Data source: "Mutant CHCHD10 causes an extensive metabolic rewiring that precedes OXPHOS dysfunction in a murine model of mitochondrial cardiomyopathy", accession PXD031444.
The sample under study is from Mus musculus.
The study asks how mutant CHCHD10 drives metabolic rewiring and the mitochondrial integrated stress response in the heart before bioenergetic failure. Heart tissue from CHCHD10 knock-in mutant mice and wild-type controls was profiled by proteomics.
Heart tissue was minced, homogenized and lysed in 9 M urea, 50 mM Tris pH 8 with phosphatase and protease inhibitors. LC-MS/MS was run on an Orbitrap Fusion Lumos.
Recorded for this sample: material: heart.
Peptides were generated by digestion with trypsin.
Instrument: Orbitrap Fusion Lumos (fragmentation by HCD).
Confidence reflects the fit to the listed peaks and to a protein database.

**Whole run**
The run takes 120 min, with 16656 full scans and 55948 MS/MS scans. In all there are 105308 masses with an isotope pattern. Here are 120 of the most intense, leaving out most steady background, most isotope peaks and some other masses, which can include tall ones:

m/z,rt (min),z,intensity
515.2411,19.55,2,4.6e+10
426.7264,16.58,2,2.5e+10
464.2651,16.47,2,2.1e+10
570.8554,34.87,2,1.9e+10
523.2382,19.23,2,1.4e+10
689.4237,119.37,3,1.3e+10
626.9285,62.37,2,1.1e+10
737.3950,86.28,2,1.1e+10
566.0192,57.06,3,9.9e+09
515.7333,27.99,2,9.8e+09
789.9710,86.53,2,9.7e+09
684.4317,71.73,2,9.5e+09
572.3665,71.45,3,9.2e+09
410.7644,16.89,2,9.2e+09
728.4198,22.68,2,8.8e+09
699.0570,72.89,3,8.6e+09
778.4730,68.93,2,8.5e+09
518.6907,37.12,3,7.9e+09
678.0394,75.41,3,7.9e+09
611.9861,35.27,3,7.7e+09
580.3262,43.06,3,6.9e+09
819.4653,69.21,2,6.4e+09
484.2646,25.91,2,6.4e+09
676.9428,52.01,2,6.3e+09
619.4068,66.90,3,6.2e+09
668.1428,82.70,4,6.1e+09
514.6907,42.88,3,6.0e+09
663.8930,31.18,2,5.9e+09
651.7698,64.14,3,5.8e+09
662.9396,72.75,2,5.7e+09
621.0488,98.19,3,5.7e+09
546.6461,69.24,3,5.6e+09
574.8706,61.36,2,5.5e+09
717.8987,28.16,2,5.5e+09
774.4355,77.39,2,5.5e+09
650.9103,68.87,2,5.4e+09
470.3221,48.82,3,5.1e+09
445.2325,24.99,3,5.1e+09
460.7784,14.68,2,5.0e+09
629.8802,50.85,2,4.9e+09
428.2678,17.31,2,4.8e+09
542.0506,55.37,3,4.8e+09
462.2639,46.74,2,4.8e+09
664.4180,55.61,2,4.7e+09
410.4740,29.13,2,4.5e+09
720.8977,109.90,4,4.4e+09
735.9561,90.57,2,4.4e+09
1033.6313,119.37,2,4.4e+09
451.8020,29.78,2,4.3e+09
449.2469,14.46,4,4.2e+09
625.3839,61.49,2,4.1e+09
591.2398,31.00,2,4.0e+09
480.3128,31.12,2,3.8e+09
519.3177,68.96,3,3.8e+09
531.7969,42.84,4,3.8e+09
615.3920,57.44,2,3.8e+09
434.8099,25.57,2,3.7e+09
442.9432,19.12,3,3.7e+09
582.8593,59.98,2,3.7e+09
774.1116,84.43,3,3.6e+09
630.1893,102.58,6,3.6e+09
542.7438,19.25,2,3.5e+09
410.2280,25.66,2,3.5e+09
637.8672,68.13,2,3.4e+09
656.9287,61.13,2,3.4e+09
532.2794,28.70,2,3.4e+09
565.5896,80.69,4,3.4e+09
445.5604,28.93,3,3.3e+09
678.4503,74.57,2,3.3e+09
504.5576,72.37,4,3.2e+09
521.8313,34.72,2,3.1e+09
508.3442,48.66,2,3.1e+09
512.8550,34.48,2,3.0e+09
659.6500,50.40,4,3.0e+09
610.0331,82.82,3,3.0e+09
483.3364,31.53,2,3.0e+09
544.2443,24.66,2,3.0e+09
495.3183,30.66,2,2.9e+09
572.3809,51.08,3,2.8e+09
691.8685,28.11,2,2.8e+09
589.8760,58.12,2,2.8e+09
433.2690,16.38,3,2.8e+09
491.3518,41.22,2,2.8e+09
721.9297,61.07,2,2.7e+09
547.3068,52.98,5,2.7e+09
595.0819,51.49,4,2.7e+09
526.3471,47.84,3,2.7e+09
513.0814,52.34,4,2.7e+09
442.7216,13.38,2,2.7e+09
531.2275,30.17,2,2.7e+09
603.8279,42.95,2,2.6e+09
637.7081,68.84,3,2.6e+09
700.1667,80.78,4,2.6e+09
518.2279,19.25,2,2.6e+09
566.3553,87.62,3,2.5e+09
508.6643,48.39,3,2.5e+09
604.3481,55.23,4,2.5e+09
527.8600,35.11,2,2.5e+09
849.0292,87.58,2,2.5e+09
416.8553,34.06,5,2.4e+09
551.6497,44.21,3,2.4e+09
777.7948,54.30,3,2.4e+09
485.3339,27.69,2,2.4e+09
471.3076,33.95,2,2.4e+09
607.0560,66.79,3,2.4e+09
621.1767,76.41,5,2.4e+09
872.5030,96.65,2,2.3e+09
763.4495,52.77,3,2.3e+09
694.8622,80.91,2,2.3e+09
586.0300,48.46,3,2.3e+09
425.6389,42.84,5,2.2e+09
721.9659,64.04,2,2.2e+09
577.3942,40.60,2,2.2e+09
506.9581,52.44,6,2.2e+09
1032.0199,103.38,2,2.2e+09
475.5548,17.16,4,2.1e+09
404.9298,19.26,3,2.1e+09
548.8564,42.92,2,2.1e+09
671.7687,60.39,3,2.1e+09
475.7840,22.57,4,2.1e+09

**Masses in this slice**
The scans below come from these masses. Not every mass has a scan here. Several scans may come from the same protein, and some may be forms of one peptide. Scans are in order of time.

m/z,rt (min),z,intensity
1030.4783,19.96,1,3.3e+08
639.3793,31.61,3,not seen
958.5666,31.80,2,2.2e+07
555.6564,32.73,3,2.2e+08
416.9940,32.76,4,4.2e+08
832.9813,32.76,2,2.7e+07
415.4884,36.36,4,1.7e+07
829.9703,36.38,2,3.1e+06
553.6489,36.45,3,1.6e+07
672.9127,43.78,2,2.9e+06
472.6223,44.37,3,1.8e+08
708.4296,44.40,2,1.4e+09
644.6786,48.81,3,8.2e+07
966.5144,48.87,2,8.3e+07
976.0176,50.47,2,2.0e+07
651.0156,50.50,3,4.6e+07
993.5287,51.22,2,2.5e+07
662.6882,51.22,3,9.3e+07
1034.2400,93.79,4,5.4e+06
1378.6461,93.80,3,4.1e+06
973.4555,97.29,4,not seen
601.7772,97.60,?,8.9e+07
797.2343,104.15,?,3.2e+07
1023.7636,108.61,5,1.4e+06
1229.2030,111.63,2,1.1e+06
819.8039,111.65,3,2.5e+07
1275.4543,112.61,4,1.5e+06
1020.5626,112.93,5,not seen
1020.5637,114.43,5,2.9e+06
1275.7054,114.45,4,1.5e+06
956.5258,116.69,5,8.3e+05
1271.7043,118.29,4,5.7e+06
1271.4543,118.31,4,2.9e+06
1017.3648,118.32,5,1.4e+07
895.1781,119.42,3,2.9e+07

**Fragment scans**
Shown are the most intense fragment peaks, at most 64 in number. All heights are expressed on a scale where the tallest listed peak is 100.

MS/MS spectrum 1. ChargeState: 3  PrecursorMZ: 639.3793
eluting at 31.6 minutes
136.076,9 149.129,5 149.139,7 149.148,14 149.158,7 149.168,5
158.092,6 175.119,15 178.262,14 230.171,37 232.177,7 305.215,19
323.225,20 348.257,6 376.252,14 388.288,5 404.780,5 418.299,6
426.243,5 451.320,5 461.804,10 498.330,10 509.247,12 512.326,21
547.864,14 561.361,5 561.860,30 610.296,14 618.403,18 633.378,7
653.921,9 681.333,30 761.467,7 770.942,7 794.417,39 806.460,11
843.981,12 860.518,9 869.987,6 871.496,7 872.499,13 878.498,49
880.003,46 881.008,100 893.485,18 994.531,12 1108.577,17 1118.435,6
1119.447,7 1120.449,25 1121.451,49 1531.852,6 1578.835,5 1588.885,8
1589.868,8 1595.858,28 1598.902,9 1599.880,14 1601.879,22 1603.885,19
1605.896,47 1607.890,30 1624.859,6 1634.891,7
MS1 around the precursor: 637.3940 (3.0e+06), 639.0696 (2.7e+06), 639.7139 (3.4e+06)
Annotation: 136.076 Imm-Y; 158.092 y1-NH3; 175.119 y1; 305.215 whole tag; 348.257 a1; 376.252 b1; 404.780 b2^2+; 461.804 b3^2+; 509.247 y5; 512.326 b4^2+; 561.860 b5^2+; 610.296 y6; 618.403 b6^2+; 633.378 prec-H2O^3+; 653.921 b7^2+; 681.333 y7; 761.467 b10^2+; 770.942 y12^2+; 794.417 y8; 893.485 y9; 994.531 y10; 1108.577 y11
Best hit: [TMTpro]-AK[TMTpro]NTVIATGGYGR (99%)

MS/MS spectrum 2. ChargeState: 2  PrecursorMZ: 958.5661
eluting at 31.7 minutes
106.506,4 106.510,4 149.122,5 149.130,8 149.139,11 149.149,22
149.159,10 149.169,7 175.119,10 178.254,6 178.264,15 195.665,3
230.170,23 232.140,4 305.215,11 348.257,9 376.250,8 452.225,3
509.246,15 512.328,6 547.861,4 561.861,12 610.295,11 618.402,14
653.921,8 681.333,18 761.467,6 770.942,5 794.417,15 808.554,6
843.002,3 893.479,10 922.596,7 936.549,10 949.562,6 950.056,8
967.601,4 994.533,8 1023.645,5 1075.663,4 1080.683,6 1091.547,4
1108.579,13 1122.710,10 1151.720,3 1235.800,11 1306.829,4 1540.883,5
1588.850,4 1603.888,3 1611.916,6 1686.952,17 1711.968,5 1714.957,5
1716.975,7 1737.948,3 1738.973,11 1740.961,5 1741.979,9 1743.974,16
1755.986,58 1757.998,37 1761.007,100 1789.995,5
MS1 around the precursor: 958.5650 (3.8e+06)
Same neutral mass as scan 1, at another charge and at about the same time. Shared peaks include that scan's y5, y6, y7, y8, y9, y10, y11 and y12^2+.
Annotation: 175.119 y1; 232.140 y2; 305.215 whole tag; 348.257 a1; 376.250 b1; 452.225 y4; 509.246 y5; 610.295 y6; 618.402 b6^2+; 653.921 b7^2+; 681.333 y7; 761.467 b10^2+; 770.942 y12^2+; 794.417 y8; 808.554 b2; 843.002 b11^2+; 893.479 y9; 922.596 b3; 949.562 prec-H2O^2+; 950.056 prec-NH3^2+; 994.533 y10; 1023.645 b4; 1091.547 y11-NH3; 1108.579 y11; 1122.710 b5; 1235.800 b6; 1306.829 b7; 1540.883 y12
Best hit: [TMTpro]-AK[TMTpro]NTVIATGGYGR (99%)

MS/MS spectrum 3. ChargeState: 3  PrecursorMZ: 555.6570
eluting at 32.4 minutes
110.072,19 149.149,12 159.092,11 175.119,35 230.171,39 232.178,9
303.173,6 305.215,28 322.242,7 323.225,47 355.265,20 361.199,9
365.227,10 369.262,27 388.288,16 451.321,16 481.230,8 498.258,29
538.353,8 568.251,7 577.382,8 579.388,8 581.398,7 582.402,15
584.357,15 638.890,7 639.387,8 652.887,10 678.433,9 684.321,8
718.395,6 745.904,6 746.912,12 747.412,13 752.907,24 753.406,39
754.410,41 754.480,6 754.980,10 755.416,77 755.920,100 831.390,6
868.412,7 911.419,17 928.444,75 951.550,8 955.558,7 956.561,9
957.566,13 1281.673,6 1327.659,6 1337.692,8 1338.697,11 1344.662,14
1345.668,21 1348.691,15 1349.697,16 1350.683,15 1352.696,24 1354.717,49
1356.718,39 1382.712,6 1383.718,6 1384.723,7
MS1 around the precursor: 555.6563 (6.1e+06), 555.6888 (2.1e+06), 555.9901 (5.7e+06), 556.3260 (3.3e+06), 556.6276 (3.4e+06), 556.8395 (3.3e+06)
Annotation: 110.072 Imm-H; 159.092 Imm-W; 175.119 y1; 305.215 whole tag; 361.199 y2; 369.262 b1^2+; 481.230 y3-NH3; 498.258 y3; 568.251 internal PFGEH; 584.357 b5^2+; 652.887 b6^2+; 684.321 y5; 831.390 y6; 911.419 y7-NH3; 928.444 y7
Best hit: [TMTpro]-K[TMTpro]PFGEHWR (99%)

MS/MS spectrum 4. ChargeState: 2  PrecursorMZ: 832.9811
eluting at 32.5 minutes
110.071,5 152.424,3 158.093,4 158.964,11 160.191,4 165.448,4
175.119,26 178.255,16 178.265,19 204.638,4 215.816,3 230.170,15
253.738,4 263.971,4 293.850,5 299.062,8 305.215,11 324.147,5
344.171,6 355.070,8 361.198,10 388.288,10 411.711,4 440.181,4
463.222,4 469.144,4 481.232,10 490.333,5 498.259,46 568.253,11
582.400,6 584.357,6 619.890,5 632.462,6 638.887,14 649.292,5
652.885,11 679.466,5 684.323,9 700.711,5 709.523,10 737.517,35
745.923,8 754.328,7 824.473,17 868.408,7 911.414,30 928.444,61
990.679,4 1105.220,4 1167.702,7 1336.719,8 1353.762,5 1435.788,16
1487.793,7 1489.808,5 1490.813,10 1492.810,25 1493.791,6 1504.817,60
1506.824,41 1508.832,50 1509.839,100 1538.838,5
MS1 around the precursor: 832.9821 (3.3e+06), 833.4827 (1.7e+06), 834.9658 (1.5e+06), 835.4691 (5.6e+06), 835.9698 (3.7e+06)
The same neutral mass as scan 3, in a different charge state and at about the same time. The peaks in common include that scan's b5^2+, b6^2+, y1, y2, y3, y5 and y7.
Annotation: 110.071 Imm-H; 158.093 y1-NH3; 175.119 y1; 305.215 whole tag; 344.171 y2-NH3; 361.198 y2; 481.232 y3-NH3; 498.259 y3; 568.253 internal PFGEH; 584.357 b5^2+; 652.885 b6^2+; 684.323 y5; 709.523 a1; 737.517 b1; 745.923 b7^2+; 754.328 internal PFGEHW; 824.473 prec-NH3^2+; 911.414 y7-NH3; 928.444 y7; 1167.702 b5
Best hit: [TMTpro]-K[TMTpro]PFGEHWR (95%)

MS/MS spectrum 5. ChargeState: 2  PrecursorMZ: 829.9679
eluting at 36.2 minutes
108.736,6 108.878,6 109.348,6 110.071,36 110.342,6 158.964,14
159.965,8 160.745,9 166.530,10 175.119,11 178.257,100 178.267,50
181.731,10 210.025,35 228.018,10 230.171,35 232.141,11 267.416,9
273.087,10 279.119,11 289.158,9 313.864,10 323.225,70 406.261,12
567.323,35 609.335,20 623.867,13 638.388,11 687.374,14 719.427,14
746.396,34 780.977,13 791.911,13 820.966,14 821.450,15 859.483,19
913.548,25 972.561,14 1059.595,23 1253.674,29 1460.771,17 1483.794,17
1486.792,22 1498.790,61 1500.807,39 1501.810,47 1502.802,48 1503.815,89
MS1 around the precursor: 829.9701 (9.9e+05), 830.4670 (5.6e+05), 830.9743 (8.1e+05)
Annotation: 110.071 Imm-H; 175.119 y1; 232.141 y2; 406.261 b1; 567.323 b8-H2O^2+; 609.335 y5; 623.867 b9-H2O^2+; 687.374 b4; 746.396 y6; 820.966 prec-H2O^2+; 821.450 prec-NH3^2+; 859.483 y7; 913.548 b6; 972.561 y8; 1059.595 y9; 1253.674 y11
Best hit: [TMTpro]-TGHSLLHTLYGR (99%)

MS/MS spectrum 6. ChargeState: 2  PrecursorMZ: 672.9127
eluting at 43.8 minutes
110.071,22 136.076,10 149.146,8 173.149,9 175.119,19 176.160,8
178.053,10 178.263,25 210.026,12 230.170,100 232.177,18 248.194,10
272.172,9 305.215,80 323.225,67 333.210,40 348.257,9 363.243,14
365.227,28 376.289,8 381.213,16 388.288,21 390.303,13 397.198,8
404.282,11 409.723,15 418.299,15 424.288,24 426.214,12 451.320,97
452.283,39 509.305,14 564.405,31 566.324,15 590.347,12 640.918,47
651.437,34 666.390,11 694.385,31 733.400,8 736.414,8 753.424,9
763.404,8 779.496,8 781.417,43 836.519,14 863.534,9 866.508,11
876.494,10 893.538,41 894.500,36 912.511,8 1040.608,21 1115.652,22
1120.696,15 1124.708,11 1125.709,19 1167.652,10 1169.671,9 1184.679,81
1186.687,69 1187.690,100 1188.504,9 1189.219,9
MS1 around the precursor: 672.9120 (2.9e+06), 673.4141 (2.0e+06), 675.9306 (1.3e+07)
Annotation: 305.215 whole tag; 424.288 a1; 451.320 y1; 452.283 b1; 509.305 b2; 564.405 y2; 566.324 b3; 651.437 y3; 666.390 a4; 694.385 b4; 753.424 a5; 763.404 b5-H2O; 779.496 y4; 781.417 b5; 836.519 y5; 866.508 a6; 876.494 b6-H2O; 893.538 y6; 894.500 b6
Best hit: [TMTpro]-FGGQSLK[TMTpro] (99%)

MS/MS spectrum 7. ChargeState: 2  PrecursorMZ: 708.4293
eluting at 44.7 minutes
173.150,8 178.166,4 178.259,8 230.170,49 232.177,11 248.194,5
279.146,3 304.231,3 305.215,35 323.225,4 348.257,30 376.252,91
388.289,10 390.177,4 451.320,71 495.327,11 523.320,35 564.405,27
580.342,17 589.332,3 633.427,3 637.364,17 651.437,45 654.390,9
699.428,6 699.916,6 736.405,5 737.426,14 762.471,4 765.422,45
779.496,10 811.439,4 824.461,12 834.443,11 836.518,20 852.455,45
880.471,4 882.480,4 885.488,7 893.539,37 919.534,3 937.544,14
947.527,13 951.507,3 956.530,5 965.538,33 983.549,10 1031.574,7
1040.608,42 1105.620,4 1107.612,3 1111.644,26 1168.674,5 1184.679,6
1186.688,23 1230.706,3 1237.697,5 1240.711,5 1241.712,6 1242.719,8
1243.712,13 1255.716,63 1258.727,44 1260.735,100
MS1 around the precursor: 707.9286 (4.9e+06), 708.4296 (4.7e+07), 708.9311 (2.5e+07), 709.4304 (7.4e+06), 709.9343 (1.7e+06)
Against scan 6, this peptide measures about 71.03 Da heavier. Recurring here: that scan's y1, y2, y3, y4, y5 and y6. Shifted by that mass: that scan's b1 to 523.320 (b2 here), b2 to 580.342 (b3 here), b3 to 637.364 (b4 here), b4 to 765.422 (b5 here), b5 to 852.455 (b6 here).
Annotation: 305.215 whole tag; 348.257 a1; 376.252 b1; 390.177 internal FGGQ; 451.320 y1; 495.327 a2; 523.320 b2; 564.405 y2; 580.342 b3; 633.427 y3-H2O; 637.364 b4; 651.437 y3; 699.428 prec-H2O^2+; 699.916 prec-NH3^2+; 737.426 a5; 762.471 y4-NH3; 765.422 b5; 779.496 y4; 824.461 a6; 834.443 b6-H2O; 836.518 y5; 852.455 b6; 893.539 y6; 937.544 a7; 947.527 b7-H2O; 965.538 b7; 1040.608 y7
Best hit: [TMTpro]-AFGGQSLK[TMTpro] (99%)

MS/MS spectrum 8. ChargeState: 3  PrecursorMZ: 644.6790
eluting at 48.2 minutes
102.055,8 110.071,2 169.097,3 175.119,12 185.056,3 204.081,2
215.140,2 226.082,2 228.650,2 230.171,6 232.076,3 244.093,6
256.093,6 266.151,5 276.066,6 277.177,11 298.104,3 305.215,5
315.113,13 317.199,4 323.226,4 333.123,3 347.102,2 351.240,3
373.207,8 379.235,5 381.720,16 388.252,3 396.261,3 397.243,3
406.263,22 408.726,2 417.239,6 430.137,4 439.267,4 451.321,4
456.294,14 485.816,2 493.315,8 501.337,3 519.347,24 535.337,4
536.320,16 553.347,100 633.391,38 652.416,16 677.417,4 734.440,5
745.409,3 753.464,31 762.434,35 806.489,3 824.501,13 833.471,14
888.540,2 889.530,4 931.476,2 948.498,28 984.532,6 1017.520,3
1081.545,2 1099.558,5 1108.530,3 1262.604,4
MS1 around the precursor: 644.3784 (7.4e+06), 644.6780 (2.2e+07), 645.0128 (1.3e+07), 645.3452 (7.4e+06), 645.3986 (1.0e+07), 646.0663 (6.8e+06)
Annotation: 102.055 Imm-E; 169.097 internal PA; 175.119 y1; 204.081 internal C[Carbamidomethyl]A-CO; 226.082 internal NE-H2O; 228.650 y4^2+; 232.076 internal C[Carbamidomethyl]A; 244.093 internal NE; 266.151 internal PPA; 276.066 internal DC[Carbamidomethyl]; 277.177 y5^2+; 305.215 whole tag; 315.113 internal C[Carbamidomethyl]AT-H2O; 333.123 internal C[Carbamidomethyl]AT; 347.102 internal ADC[Carbamidomethyl]; 379.235 internal PPAI; 406.263 b1; 439.267 y4-NH3; 456.294 y4; 501.337 b2-H2O; 519.347 b2; 536.320 y5-NH3; 553.347 y5; 633.391 b3; 652.416 y6; 734.440 a4; 745.409 b4-NH3; 753.464 y7; 762.434 b4; 806.489 y8-H2O; 824.501 y8; 833.471 b5; 931.476 b6-NH3; 948.498 b6; 984.532 y9; 1081.545 y10-H2O; 1099.558 y10; 1108.530 b7; 1262.604 b9-H2O
Best hit: [TMTpro]-TLNEADC[Carbamidomethyl]ATVPPAIR (99%)

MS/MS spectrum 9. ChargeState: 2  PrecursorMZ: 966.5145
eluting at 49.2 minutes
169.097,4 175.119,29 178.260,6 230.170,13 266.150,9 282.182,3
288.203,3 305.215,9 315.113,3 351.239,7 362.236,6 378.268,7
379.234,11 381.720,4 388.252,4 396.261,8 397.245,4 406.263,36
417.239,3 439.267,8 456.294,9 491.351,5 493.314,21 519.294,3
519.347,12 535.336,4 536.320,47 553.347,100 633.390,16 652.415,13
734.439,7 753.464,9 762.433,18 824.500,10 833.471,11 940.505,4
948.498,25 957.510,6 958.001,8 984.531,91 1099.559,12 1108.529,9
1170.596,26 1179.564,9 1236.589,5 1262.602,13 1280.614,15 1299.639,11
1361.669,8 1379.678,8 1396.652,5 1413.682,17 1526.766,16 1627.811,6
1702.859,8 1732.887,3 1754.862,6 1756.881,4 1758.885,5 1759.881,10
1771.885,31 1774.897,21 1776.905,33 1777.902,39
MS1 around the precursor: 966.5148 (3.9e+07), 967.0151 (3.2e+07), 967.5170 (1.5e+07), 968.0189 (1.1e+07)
The same neutral mass as scan 8, in a different charge state. Shared peaks include scan 8's y1, y4, y5, y6, y7, y8, y9 and y10.
Annotation: 169.097 internal PA; 175.119 y1; 266.150 internal PPA; 282.182 internal PAI; 288.203 y2; 305.215 whole tag; 378.268 a1; 379.234 internal PPAI; 406.263 b1; 439.267 y4-NH3; 456.294 y4; 491.351 a2; 519.347 b2; 536.320 y5-NH3; 553.347 y5; 633.390 b3; 652.415 y6; 734.439 a4; 753.464 y7; 762.433 b4; 824.500 y8; 833.471 b5; 948.498 b6; 957.510 prec-H2O^2+; 958.001 prec-NH3^2+; 984.531 y9; 1099.559 y10; 1108.529 b7; 1170.596 y11; 1179.564 b8; 1262.602 b9-H2O; 1280.614 b9; 1299.639 y12; 1361.669 b10-H2O; 1379.678 b10; 1396.652 y13-NH3; 1413.682 y13; 1526.766 y14; 1627.811 b13-NH3
Best hit: [TMTpro]-TLNEADC[Carbamidomethyl]ATVPPAIR (99%)

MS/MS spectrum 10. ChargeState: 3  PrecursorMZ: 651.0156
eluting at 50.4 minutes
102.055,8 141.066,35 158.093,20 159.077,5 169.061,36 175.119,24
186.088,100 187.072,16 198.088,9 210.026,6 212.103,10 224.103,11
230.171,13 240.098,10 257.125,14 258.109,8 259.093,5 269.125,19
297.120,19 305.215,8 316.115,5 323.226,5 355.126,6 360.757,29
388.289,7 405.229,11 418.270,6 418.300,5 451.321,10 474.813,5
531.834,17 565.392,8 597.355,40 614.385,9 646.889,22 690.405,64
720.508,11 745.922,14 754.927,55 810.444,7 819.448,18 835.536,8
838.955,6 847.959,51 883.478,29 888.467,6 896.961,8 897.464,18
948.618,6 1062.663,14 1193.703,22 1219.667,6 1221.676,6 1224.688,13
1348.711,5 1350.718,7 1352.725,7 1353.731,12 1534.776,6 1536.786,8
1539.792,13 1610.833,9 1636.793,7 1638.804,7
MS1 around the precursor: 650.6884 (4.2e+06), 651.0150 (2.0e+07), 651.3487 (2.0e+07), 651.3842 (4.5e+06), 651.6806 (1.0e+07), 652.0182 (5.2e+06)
Annotation: 102.055 Imm-E; 158.093 a2; 159.077 internal GE-CO; 169.061 b2-NH3; 175.119 y1; 186.088 b2; 187.072 internal GE; 240.098 b3-NH3; 257.125 b3; 258.109 internal AGE; 259.093 internal EE; 297.120 b4-NH3; 305.215 whole tag; 316.115 internal GEE; 360.757 y3^2+; 418.270 y4^2+; 474.813 y5^2+; 531.834 y6^2+; 597.355 y7^2+; 646.889 y8^2+; 690.405 y9^2+; 720.508 y3; 745.922 y10-H2O^2+; 754.927 y10^2+; 810.444 y11-H2O^2+; 819.448 y11^2+; 835.536 y4; 838.955 y12-H2O^2+; 847.959 y12^2+; 883.478 y13^2+; 948.618 y5; 1062.663 y6; 1193.703 y7
Best hit: ANAGEESVMNLDK[TMTpro]LR (99%)

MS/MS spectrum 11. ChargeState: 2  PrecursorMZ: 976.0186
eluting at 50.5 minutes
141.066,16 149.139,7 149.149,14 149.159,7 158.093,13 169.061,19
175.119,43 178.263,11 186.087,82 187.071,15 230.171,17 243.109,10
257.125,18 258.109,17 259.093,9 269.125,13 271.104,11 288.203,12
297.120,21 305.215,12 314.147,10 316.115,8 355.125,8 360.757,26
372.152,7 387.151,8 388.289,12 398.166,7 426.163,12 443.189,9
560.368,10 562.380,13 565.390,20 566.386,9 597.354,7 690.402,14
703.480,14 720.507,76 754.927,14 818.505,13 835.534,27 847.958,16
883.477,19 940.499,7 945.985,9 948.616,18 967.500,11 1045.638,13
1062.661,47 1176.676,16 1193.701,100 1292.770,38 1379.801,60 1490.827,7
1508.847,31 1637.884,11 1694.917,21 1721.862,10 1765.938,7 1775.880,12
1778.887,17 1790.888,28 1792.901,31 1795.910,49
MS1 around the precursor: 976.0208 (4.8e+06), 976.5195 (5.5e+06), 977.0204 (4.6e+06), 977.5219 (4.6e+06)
The same neutral mass as scan 10, in a different charge state and at about the same time. The peaks in common include scan 10's y5, y6, y7, y7^2+, y9^2+, y10^2+, y12^2+ and y13^2+.
Annotation: 158.093 a2; 169.061 b2-NH3; 175.119 y1; 186.087 b2; 187.071 internal GE; 243.109 internal NAG; 257.125 b3; 258.109 internal AGE; 259.093 internal EE; 288.203 y2; 297.120 b4-NH3; 305.215 whole tag; 314.147 b4; 316.115 internal GEE; 372.152 internal NAGE; 387.151 internal AGEE; 426.163 b5-NH3; 443.189 b5; 597.354 y7^2+; 690.402 y9^2+; 703.480 y3-NH3; 720.507 y3; 754.927 y10^2+; 818.505 y4-NH3; 835.534 y4; 847.958 y12^2+; 883.477 y13^2+; 940.499 y14^2+; 948.616 y5; 967.500 prec-NH3^2+; 1045.638 y6-NH3; 1062.661 y6; 1176.676 y7-NH3; 1193.701 y7; 1292.770 y8; 1379.801 y9; 1490.827 y10-H2O; 1508.847 y10; 1637.884 y11; 1694.917 y12; 1765.938 y13
Best hit: ANAGEESVMNLDK[TMTpro]LR (99%)

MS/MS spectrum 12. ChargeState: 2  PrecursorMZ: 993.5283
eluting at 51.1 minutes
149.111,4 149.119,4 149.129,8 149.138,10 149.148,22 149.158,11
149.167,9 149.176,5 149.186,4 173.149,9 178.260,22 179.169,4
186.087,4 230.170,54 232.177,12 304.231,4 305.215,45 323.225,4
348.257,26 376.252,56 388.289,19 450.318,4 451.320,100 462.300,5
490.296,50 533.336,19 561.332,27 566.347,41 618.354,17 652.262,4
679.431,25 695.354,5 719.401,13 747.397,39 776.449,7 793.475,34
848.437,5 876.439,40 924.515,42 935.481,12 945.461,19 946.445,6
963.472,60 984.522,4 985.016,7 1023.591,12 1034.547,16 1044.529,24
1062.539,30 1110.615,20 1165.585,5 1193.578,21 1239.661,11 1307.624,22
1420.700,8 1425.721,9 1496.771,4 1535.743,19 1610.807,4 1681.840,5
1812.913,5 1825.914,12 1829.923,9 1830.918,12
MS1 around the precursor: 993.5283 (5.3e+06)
Annotation: 186.087 internal NA; 305.215 whole tag; 348.257 a1; 376.252 b1; 451.320 y1; 462.300 a2; 490.296 b2; 533.336 a3; 561.332 b3; 566.347 y2; 618.354 b4; 679.431 y3; 719.401 a5; 747.397 b5; 776.449 y4-NH3; 793.475 y4; 876.439 b6; 924.515 y5; 935.481 a7; 945.461 b7-H2O; 946.445 b7-NH3; 963.472 b7; 984.522 prec-H2O^2+; 985.016 prec-NH3^2+; 1023.591 y6; 1034.547 a8; 1044.529 b8-H2O; 1062.539 b8; 1110.615 y7; 1165.585 a9; 1193.578 b9; 1239.661 y8; 1307.624 b10; 1420.700 b11; 1425.721 y10; 1496.771 y11; 1535.743 b12; 1610.807 y12
Best hit: [TMTpro]-ANAGEESVMNLDK[TMTpro] (99%)

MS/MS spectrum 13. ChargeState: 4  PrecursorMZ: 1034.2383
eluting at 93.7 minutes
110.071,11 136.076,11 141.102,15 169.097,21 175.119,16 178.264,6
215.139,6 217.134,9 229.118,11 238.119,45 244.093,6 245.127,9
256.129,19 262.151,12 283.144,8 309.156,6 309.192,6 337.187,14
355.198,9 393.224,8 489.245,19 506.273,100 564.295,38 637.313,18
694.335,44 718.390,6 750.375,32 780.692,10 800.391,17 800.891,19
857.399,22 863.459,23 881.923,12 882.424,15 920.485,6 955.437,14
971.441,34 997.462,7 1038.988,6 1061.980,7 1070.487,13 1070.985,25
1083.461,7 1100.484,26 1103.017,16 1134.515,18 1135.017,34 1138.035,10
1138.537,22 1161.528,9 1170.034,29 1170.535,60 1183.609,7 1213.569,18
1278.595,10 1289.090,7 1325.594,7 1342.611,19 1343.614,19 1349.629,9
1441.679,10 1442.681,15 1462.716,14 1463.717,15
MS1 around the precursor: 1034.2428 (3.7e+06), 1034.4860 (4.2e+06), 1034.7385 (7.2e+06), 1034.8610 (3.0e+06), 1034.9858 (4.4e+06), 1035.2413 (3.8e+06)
Annotation: 110.071 Imm-H; 136.076 Imm-Y; 141.102 internal AP-CO; 169.097 internal AP; 175.119 y1; 229.118 internal VE; 238.119 internal PAS-H2O; 244.093 internal DQ; 245.127 y2-NH3; 256.129 internal PAS; 262.151 y2; 355.198 internal PASV; 489.245 y4-NH3; 506.273 y4; 564.295 b3; 637.313 y5; 694.335 y6; 750.375 b4; 800.391 b12^2+; 800.891 b12^2+ isotope; 857.399 y7; 863.459 b5; 881.923 b13^2+; 882.424 b13^2+ isotope; 920.485 b6; 955.437 b14^2+; 971.441 y8; 1061.980 b16-NH3^2+; 1070.487 b16^2+; 1070.985 b16^2+ isotope; 1083.461 y9-NH3; 1100.484 y9; 1134.515 b17^2+; 1135.017 b17^2+ isotope; 1161.528 b18-NH3^2+; 1170.034 b18^2+; 1170.535 b18^2+ isotope; 1213.569 y10; 1278.595 b9; 1289.090 b21-NH3^2+; 1325.594 y11-NH3; 1342.611 y11; 1343.614 y11 isotope; 1349.629 b10; 1441.679 y12; 1442.681 y12 isotope; 1462.716 b11; 1463.717 b11 isotope
Best hit: [TMTpro]-GSDWLGDQDAIHYM[Oxidation]TEQAPASVVELENYGMPFSR (99%)

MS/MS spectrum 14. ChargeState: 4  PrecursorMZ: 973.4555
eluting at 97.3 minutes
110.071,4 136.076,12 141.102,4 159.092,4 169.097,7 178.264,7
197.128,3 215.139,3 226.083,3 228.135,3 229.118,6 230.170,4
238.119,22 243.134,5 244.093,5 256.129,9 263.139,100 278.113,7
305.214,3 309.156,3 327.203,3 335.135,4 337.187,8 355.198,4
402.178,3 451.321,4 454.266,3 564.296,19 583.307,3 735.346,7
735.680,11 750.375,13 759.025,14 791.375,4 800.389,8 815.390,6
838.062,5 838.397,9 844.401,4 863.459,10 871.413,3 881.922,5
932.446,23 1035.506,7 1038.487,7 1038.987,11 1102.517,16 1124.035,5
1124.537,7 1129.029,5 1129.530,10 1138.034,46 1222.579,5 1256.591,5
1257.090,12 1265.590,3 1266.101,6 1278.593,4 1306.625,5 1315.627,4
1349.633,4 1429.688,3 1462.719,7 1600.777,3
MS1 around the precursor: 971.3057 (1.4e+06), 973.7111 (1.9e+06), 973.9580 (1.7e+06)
Annotation: 110.071 Imm-H; 136.076 Imm-Y; 159.092 Imm-W; 238.119 internal PAS-H2O; 256.129 internal PAS; 263.139 y2; 305.214 whole tag; 335.135 internal NYG; 355.198 internal PASV; 454.266 internal PASVV; 564.296 b3; 583.307 internal PASVVE; 750.375 b4; 800.389 b12^2+; 863.459 b5; 881.922 b13^2+; 1035.506 b7; 1278.593 b9; 1349.633 b10; 1462.719 b11
Best hit: [TMTpro]-GSDWLGDQDAIHYMTEQAPASVVELENYGM[Oxidation]PF (45%); else [TMTpro]-GSDWLGDQDAIHYM[Oxidation]TEQAPASVVELENYGMPF (35%); else [TMTpro]-GSDWLGDQDAIHYMTEQAP[Oxidation]ASVVELENYGMPF (5%)

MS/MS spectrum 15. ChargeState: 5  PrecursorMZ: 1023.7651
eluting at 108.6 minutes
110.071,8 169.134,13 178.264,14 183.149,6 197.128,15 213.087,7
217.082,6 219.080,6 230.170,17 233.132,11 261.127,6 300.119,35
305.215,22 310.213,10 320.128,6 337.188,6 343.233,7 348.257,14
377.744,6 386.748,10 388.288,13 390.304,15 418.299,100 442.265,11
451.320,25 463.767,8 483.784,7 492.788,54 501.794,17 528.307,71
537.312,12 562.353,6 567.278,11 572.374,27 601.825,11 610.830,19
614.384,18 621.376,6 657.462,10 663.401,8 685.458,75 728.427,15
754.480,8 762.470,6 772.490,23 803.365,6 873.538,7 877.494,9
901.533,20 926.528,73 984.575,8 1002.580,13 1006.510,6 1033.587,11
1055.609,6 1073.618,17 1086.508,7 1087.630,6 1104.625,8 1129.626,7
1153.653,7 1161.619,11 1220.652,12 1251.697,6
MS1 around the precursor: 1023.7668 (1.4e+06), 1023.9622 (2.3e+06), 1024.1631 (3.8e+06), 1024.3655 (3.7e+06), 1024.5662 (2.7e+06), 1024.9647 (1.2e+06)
Annotation: 110.071 Imm-H; 169.134 internal PV-CO; 197.128 internal PV; 217.082 internal SE; 219.080 internal AM[Oxidation]; 233.132 internal M[Oxidation]I-CO; 261.127 internal M[Oxidation]I; 305.215 whole tag; 310.213 internal IPV; 320.128 internal TAM[Oxidation]; 390.304 a1; 418.299 b1; 451.320 y1; 463.767 y5^2+; 562.353 internal K[TMTpro]E; 572.374 b3; 614.384 y2; 657.462 a4; 663.401 internal TK[TMTpro]E; 685.458 b4; 728.427 y3; 754.480 b5-H2O; 762.470 internal VTK[TMTpro]E; 772.490 b5; 873.538 a6; 901.533 b6; 926.528 y5; 984.575 b7-H2O; 1002.580 b7; 1006.510 y15^2+; 1055.609 b8-H2O; 1073.618 b8; 1153.653 y8; 1220.652 b9
Best hit: [TMTpro]-LPGISETAM[Oxidation]IFAGVDVTK[TMTpro]EPIPVLPTVHYNM[Oxidation]GGIPTNYK[TMTpro] (90%)

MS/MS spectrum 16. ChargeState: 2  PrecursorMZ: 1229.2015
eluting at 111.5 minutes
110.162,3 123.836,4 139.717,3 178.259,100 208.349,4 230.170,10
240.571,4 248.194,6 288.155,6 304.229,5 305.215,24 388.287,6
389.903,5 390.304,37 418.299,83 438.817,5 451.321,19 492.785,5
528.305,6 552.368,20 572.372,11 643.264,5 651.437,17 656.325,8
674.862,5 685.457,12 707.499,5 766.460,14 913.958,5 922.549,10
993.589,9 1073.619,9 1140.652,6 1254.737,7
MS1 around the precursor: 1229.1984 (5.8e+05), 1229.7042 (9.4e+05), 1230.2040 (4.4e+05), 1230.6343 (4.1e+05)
Compared with scan 15, the neutral mass is about 2657.40 Da lighter. The peaks in common include that scan's b1, b3, b4, b8 and y1.
Annotation: 305.215 whole tag; 390.304 a1; 418.299 b1; 451.321 y1; 552.368 y2; 572.372 b3; 651.437 y3; 685.457 b4; 766.460 y4; 922.549 y6; 993.589 y7; 1073.619 b8; 1140.652 y8
Best hit: [TMTpro]-LPGISETAMIFAGVDVTK[TMTpro] (99%)

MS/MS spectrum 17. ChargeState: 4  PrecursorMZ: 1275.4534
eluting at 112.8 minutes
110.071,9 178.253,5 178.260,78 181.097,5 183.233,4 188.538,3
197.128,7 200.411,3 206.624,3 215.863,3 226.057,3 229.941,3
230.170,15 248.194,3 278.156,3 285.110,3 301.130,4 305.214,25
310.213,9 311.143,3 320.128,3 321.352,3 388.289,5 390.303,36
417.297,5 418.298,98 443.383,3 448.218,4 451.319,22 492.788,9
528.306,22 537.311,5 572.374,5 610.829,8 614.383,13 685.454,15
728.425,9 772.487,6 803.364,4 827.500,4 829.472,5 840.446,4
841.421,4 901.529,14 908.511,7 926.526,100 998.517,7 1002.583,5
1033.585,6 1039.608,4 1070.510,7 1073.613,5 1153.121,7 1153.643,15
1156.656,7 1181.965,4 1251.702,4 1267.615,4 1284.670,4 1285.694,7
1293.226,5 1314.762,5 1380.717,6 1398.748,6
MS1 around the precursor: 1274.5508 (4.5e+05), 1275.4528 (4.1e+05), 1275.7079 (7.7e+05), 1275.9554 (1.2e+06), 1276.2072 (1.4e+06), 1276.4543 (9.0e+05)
Relative to scan 15, the neutral mass is about 16.00 Da lighter. Recurring here: scan 15's b6, b7, b8, y1, y2, y3, y5 and y8. Moved by the same mass, divided by the ion's charge: scan 15's y15^2+ to 998.517.
Annotation: 110.071 Imm-H; 197.128 internal PV; 301.130 internal HY; 305.214 whole tag; 310.213 internal IPV; 320.128 internal TAM[Oxidation]; 390.303 a1; 418.298 b1; 451.319 y1; 572.374 b3; 614.383 y2; 685.454 b4; 728.425 y3; 772.487 b5; 829.472 y4; 841.421 y12-NH3^2+; 901.529 b6; 908.511 y5-H2O; 926.526 y5; 998.517 y15^2+; 1002.583 b7; 1039.608 y6; 1073.613 b8; 1153.121 y18^2+; 1153.643 y8; 1156.656 b9-CH4SO; 1380.717 y10-H2O
Best hit: [TMTpro]-LPGISETAM[Oxidation]IFAGVDVTK[TMTpro]EPIPVLPTVHYNMGGIPTNYK[TMTpro] (90%)

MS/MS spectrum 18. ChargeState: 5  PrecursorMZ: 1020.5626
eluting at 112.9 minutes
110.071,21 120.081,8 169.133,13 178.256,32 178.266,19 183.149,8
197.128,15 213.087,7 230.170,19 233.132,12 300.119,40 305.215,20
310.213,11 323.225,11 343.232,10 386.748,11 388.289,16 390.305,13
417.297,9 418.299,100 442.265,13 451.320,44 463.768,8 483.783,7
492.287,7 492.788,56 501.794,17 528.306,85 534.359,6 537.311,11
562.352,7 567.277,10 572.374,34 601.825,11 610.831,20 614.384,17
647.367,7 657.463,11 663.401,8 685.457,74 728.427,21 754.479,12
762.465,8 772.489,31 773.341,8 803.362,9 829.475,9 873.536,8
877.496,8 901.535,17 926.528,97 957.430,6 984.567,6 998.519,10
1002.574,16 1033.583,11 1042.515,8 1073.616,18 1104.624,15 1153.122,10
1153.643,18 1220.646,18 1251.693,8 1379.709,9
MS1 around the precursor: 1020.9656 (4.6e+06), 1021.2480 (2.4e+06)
The same neutral mass as scan 17, in a different charge state and at about the same time. The peaks in common include that scan's b8, y1, y2, y3, y4, y5, y15^2+ and y18^2+.
Annotation: 110.071 Imm-H; 120.081 Imm-F; 169.133 internal PV-CO; 197.128 internal PV; 305.215 whole tag; 310.213 internal IPV; 390.305 a1; 418.299 b1; 451.320 y1; 463.768 y5^2+; 534.359 internal TK[TMTpro]; 562.352 internal K[TMTpro]E; 572.374 b3; 614.384 y2; 657.463 a4; 663.401 internal TK[TMTpro]E; 685.457 b4; 728.427 y3; 754.479 b5-H2O; 762.465 internal VTK[TMTpro]E; 772.489 b5; 829.475 y4; 873.536 a6; 901.535 b6; 926.528 y5; 984.567 b7-H2O; 998.519 y15^2+; 1002.574 b7; 1073.616 b8; 1153.122 y18^2+; 1220.646 b9
Best hit: [TMTpro]-LPGISETAM[Oxidation]IFAGVDVTK[TMTpro]EPIPVLPTVHYNMGGIPTNYK[TMTpro] (90%)

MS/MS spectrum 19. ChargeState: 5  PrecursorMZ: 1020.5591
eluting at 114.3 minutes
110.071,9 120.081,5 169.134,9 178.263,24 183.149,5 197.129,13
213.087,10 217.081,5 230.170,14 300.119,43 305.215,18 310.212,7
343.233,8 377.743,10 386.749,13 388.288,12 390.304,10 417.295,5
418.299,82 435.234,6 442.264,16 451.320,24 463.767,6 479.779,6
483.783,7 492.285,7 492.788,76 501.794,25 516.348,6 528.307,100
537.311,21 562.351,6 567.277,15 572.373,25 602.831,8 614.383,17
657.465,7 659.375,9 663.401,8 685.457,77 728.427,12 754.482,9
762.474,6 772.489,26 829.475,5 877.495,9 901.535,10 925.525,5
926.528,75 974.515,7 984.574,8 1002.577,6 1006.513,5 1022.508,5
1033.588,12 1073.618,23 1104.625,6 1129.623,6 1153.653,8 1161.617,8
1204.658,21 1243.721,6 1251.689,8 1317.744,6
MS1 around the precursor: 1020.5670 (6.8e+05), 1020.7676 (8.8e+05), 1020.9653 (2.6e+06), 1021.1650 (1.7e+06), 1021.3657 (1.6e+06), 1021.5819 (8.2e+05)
The same precursor as scan 18. A modification may sit on another residue here, which would move the fragments between the two sites. Shared peaks include scan 18's b7, b8, y1, y2, y3, y4, y5 and y5^2+.
Annotation: 110.071 Imm-H; 120.081 Imm-F; 169.134 internal PV-CO; 197.129 internal PV; 217.081 internal SE; 305.215 whole tag; 310.212 internal IPV; 390.304 a1; 418.299 b1; 435.234 internal PTVH; 451.320 y1; 463.767 y5^2+; 562.351 internal K[TMTpro]E; 572.373 b3; 614.383 y2; 657.465 a4; 663.401 internal TK[TMTpro]E; 685.457 b4; 728.427 y3; 754.482 b5-H2O; 762.474 internal VTK[TMTpro]E; 772.489 b5; 829.475 y4; 901.535 b6; 926.528 y5; 974.515 y15-CH4SO^2+; 984.574 b7-H2O; 1002.577 b7; 1006.513 y15^2+; 1073.618 b8; 1153.653 y8; 1204.658 b9; 1317.744 b10
Best hit: [TMTpro]-LPGISETAMIFAGVDVTK[TMTpro]EPIPVLPTVHYNM[Oxidation]GGIPTNYK[TMTpro] (90%)

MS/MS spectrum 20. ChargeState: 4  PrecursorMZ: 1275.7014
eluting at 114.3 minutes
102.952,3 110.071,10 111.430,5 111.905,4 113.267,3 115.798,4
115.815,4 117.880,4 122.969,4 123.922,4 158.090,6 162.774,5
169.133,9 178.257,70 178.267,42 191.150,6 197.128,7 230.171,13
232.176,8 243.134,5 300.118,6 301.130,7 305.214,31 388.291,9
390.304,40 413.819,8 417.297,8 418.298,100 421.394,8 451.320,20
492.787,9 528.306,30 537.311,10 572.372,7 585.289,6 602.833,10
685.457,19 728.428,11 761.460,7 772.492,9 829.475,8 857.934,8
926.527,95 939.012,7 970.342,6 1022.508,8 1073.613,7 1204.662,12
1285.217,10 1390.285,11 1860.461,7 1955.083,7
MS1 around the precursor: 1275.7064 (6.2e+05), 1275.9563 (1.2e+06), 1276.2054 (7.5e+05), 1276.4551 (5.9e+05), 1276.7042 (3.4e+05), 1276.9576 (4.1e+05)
Annotation: 110.071 Imm-H; 169.133 internal PV-CO; 197.128 internal PV; 301.130 internal HY; 305.214 whole tag; 390.304 a1; 418.298 b1; 451.320 y1; 572.372 b3; 585.289 internal PGISET; 685.457 b4; 728.428 y3; 772.492 b5; 829.475 y4; 857.934 y12^2+; 926.527 y5; 1073.613 b8; 1204.662 b9
Best hit: [TMTpro]-LPGISETAMIFAGVDVTK[TMTpro]EPIPVLPTVHYNM[Oxidation]GGIPTNYK[TMTpro] via the M+1 peak (70%); else [TMTpro]-LPGISETAMIFAGVDVTK[TMTpro]EPIPVLPTVH[Oxidation]YNMGGIPTNYK[TMTpro] via the M+1 peak (10%)

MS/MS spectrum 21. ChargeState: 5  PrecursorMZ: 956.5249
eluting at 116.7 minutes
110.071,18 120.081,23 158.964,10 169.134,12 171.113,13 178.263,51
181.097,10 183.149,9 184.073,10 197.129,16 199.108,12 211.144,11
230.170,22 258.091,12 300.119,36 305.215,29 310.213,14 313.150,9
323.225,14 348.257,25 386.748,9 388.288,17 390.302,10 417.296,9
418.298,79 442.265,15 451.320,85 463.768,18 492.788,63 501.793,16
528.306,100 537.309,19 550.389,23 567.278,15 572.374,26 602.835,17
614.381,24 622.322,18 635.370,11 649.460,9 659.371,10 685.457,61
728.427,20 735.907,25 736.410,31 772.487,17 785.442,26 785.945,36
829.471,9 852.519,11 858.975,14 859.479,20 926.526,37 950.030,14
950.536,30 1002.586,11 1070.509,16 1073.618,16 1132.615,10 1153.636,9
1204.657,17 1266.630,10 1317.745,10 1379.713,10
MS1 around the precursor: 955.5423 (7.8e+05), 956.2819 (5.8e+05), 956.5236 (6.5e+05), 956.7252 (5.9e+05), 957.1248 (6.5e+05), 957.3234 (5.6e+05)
Against scan 19, this peptide measures about 320.17 Da lighter. Shared peaks include scan 19's y1, y2, y3, y4, y5, y5^2+ and y8.
Annotation: 110.071 Imm-H; 120.081 Imm-F; 183.149 a2; 211.144 b2; 305.215 whole tag; 451.320 y1; 463.768 y5^2+; 614.381 y2; 728.427 y3; 829.471 y4; 926.526 y5; 1132.615 b19^2+; 1153.636 y8
Best hit: LPGISETAMIFAGVDVTK[TMTpro]EPIPVLPTVHYNMGGIPTNYK[TMTpro] (60%)

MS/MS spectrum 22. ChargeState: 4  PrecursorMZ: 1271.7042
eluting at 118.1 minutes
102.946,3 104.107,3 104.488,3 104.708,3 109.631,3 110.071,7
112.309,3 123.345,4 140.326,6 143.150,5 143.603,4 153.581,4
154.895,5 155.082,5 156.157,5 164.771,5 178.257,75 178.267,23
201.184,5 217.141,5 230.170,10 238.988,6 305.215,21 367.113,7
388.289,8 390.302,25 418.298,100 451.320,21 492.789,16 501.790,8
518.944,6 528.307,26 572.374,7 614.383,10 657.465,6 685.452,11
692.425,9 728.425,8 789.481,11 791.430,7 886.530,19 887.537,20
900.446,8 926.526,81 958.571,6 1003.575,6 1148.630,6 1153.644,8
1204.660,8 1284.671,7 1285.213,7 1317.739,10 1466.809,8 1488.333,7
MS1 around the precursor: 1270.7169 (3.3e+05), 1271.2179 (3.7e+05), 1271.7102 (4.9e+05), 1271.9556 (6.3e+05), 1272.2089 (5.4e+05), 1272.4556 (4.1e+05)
Annotation: 110.071 Imm-H; 155.082 internal PG; 305.215 whole tag; 390.302 a1; 418.298 b1; 451.320 y1; 572.374 b3; 614.383 y2; 657.465 a4; 685.452 b4; 728.425 y3; 926.526 y5; 1153.644 y8; 1204.660 b9; 1317.739 b10
Best hit: [TMTpro]-LPGISETAMIFAGVDVTK[TMTpro]EPIPVLPTVHYNMGGIPTNYK[TMTpro] via the M+1 peak (80%); else [TMTpro]-LPGISETAMIFAGVDVTK[TMTpro]EPIPVLPTVHYN[Deamidated]MGGIPTNYK[TMTpro] (10%)

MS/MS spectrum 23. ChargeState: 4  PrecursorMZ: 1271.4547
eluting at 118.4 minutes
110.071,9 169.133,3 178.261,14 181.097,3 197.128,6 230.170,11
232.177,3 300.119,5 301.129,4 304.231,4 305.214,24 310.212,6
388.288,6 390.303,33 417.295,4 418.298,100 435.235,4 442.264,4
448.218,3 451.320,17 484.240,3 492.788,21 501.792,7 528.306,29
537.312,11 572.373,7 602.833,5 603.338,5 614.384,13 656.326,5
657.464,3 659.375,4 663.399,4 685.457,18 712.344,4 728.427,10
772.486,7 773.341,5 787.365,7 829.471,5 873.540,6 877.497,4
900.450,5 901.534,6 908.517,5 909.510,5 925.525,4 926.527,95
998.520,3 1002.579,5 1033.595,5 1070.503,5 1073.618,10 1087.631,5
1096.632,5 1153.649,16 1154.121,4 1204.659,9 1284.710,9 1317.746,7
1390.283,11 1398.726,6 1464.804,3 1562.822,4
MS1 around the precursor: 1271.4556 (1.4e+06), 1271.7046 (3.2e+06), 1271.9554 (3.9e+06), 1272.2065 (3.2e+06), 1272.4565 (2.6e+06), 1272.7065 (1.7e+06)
Compared with scan 19, the neutral mass is about 15.97 Da lighter. Shared peaks include that scan's b9, b10, y1, y2, y3, y4, y5 and y8. Moved by the same mass, divided by the ion's charge: that scan's y15^2+ to 998.520.
Annotation: 110.071 Imm-H; 169.133 internal PV-CO; 197.128 internal PV; 301.129 internal HY; 305.214 whole tag; 310.212 internal IPV; 390.303 a1; 418.298 b1; 435.235 internal PTVH; 451.320 y1; 484.240 internal PGISE; 572.373 b3; 614.384 y2; 657.464 a4; 663.399 internal TK[TMTpro]E; 685.457 b4; 712.344 internal PTVHYN; 728.427 y3; 772.486 b5; 829.471 y4; 873.540 a6; 901.534 b6; 908.517 y5-H2O; 926.527 y5; 998.520 y15^2+; 1002.579 b7; 1073.618 b8; 1096.632 y7; 1153.649 y8; 1204.659 b9; 1317.746 b10; 1398.726 y10; 1464.804 b11
Best hit: [TMTpro]-LPGISETAMIFAGVDVTK[TMTpro]EPIPVLPTVHYNMGGIPTNYK[TMTpro] (99%)

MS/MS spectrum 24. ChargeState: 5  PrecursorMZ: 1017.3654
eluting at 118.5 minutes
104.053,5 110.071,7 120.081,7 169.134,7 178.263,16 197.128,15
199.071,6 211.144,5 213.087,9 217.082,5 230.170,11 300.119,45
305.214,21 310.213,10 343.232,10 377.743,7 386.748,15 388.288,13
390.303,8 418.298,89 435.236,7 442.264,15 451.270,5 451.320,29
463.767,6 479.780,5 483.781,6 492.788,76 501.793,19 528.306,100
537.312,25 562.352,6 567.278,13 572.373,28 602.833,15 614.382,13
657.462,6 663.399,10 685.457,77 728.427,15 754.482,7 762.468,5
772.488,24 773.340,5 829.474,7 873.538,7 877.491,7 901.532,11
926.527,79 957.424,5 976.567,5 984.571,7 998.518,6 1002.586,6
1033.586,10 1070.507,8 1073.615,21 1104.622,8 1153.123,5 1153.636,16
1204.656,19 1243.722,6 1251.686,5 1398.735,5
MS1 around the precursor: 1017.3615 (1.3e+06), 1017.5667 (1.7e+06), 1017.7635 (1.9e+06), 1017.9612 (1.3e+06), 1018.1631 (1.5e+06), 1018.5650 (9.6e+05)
Same neutral mass as scan 23, at another charge and at about the same time. Shared peaks include that scan's b9, y1, y2, y3, y4, y5, y10 and y15^2+.
Annotation: 104.053 Imm-M; 110.071 Imm-H; 120.081 Imm-F; 169.134 internal PV-CO; 197.128 internal PV; 199.071 internal SE-H2O; 211.144 internal PI; 217.082 internal SE; 305.214 whole tag; 310.213 internal IPV; 390.303 a1; 418.298 b1; 435.236 internal PTVH; 451.320 y1; 463.767 y5^2+; 562.352 internal K[TMTpro]E; 572.373 b3; 614.382 y2; 657.462 a4; 663.399 internal TK[TMTpro]E; 685.457 b4; 728.427 y3; 754.482 b5-H2O; 762.468 internal VTK[TMTpro]E; 772.488 b5; 829.474 y4; 873.538 a6; 901.532 b6; 926.527 y5; 984.571 b7-H2O; 998.518 y15^2+; 1002.586 b7; 1073.615 b8; 1153.123 y18^2+; 1204.656 b9; 1398.735 y10
Best hit: [TMTpro]-LPGISETAMIFAGVDVTK[TMTpro]EPIPVLPTVHYNMGGIPTNYK[TMTpro] (90%)

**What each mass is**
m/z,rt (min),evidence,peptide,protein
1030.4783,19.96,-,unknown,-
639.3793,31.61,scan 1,[TMTpro]-AK[TMTpro]NTVIATGGYGR,Sdha
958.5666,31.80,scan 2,[TMTpro]-AK[TMTpro]NTVIATGGYGR,Sdha
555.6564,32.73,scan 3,[TMTpro]-K[TMTpro]PFGEHWR,Sdha
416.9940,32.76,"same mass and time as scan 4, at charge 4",[TMTpro]-K[TMTpro]PFGEHWR,Sdha
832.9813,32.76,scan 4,[TMTpro]-K[TMTpro]PFGEHWR,Sdha
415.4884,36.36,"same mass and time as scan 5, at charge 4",[TMTpro]-TGHSLLHTLYGR,Sdha
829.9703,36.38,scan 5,[TMTpro]-TGHSLLHTLYGR,Sdha
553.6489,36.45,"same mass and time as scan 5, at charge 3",[TMTpro]-TGHSLLHTLYGR,Sdha
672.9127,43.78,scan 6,[TMTpro]-FGGQSLK[TMTpro],Sdha
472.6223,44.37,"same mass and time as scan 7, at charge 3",[TMTpro]-AFGGQSLK[TMTpro],Sdha
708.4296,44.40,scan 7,[TMTpro]-AFGGQSLK[TMTpro],Sdha
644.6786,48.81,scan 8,[TMTpro]-TLNEADC[Carbamidomethyl]ATVPPAIR,Sdha
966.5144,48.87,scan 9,[TMTpro]-TLNEADC[Carbamidomethyl]ATVPPAIR,Sdha
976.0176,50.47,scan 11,ANAGEESVMNLDK[TMTpro]LR,Sdha
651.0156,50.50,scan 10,ANAGEESVMNLDK[TMTpro]LR,Sdha
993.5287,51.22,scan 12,[TMTpro]-ANAGEESVMNLDK[TMTpro],Sdha
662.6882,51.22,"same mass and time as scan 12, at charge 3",[TMTpro]-ANAGEESVMNLDK[TMTpro],Sdha
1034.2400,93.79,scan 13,[TMTpro]-GSDWLGDQDAIHYM[Oxidation]TEQAPASVVELENYGMPFSR,Sdha
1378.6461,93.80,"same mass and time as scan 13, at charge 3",[TMTpro]-GSDWLGDQDAIHYM[Oxidation]TEQAPASVVELENYGMPFSR,Sdha
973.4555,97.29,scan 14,[TMTpro]-GSDWLGDQDAIHYMTEQAPASVVELENYGM[Oxidation]PF (site uncertain),Sdha
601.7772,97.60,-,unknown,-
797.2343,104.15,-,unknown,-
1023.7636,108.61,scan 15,[TMTpro]-LPGISETAM[Oxidation]IFAGVDVTK[TMTpro]EPIPVLPTVHYNM[Oxidation]GGIPTNYK[TMTpro],Sdha
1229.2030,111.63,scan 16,[TMTpro]-LPGISETAMIFAGVDVTK[TMTpro],Sdha
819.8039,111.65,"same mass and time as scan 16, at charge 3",[TMTpro]-LPGISETAMIFAGVDVTK[TMTpro],Sdha
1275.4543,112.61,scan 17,[TMTpro]-LPGISETAM[Oxidation]IFAGVDVTK[TMTpro]EPIPVLPTVHYNMGGIPTNYK[TMTpro],Sdha
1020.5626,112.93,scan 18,[TMTpro]-LPGISETAM[Oxidation]IFAGVDVTK[TMTpro]EPIPVLPTVHYNMGGIPTNYK[TMTpro],Sdha
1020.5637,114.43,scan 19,[TMTpro]-LPGISETAMIFAGVDVTK[TMTpro]EPIPVLPTVHYNM[Oxidation]GGIPTNYK[TMTpro],Sdha
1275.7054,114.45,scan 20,[TMTpro]-LPGISETAMIFAGVDVTK[TMTpro]EPIPVLPTVHYNM[Oxidation]GGIPTNYK[TMTpro] via the M+1 peak (uncertain),"Sdha, if the peptide is right"
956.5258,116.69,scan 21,LPGISETAMIFAGVDVTK[TMTpro]EPIPVLPTVHYNMGGIPTNYK[TMTpro] (uncertain),"Sdha, if the peptide is right"
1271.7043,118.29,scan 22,[TMTpro]-LPGISETAMIFAGVDVTK[TMTpro]EPIPVLPTVHYNMGGIPTNYK[TMTpro] via the M+1 peak (uncertain),Sdha
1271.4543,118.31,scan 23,[TMTpro]-LPGISETAMIFAGVDVTK[TMTpro]EPIPVLPTVHYNMGGIPTNYK[TMTpro],Sdha
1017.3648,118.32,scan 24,[TMTpro]-LPGISETAMIFAGVDVTK[TMTpro]EPIPVLPTVHYNMGGIPTNYK[TMTpro],Sdha
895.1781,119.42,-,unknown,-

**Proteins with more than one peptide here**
- Scans 1, 2, 3, 4, 5, 6, 7, 8, 9, 10, 11, 12, 13, 14, 15, 16, 17, 18, 19, 22, 23 and 24: 12 peptides of Succinate dehydrogenase [ubiquinone] flavoprotein subunit, mitochondrial (Sdha, Q8K2B3). These scans cover residues 129-162, 172-179, 196-207, 249-261, 380-418, 486-500, 616-623 and 648-662 of its 664 residues. Scans 20 and 21 may belong here too.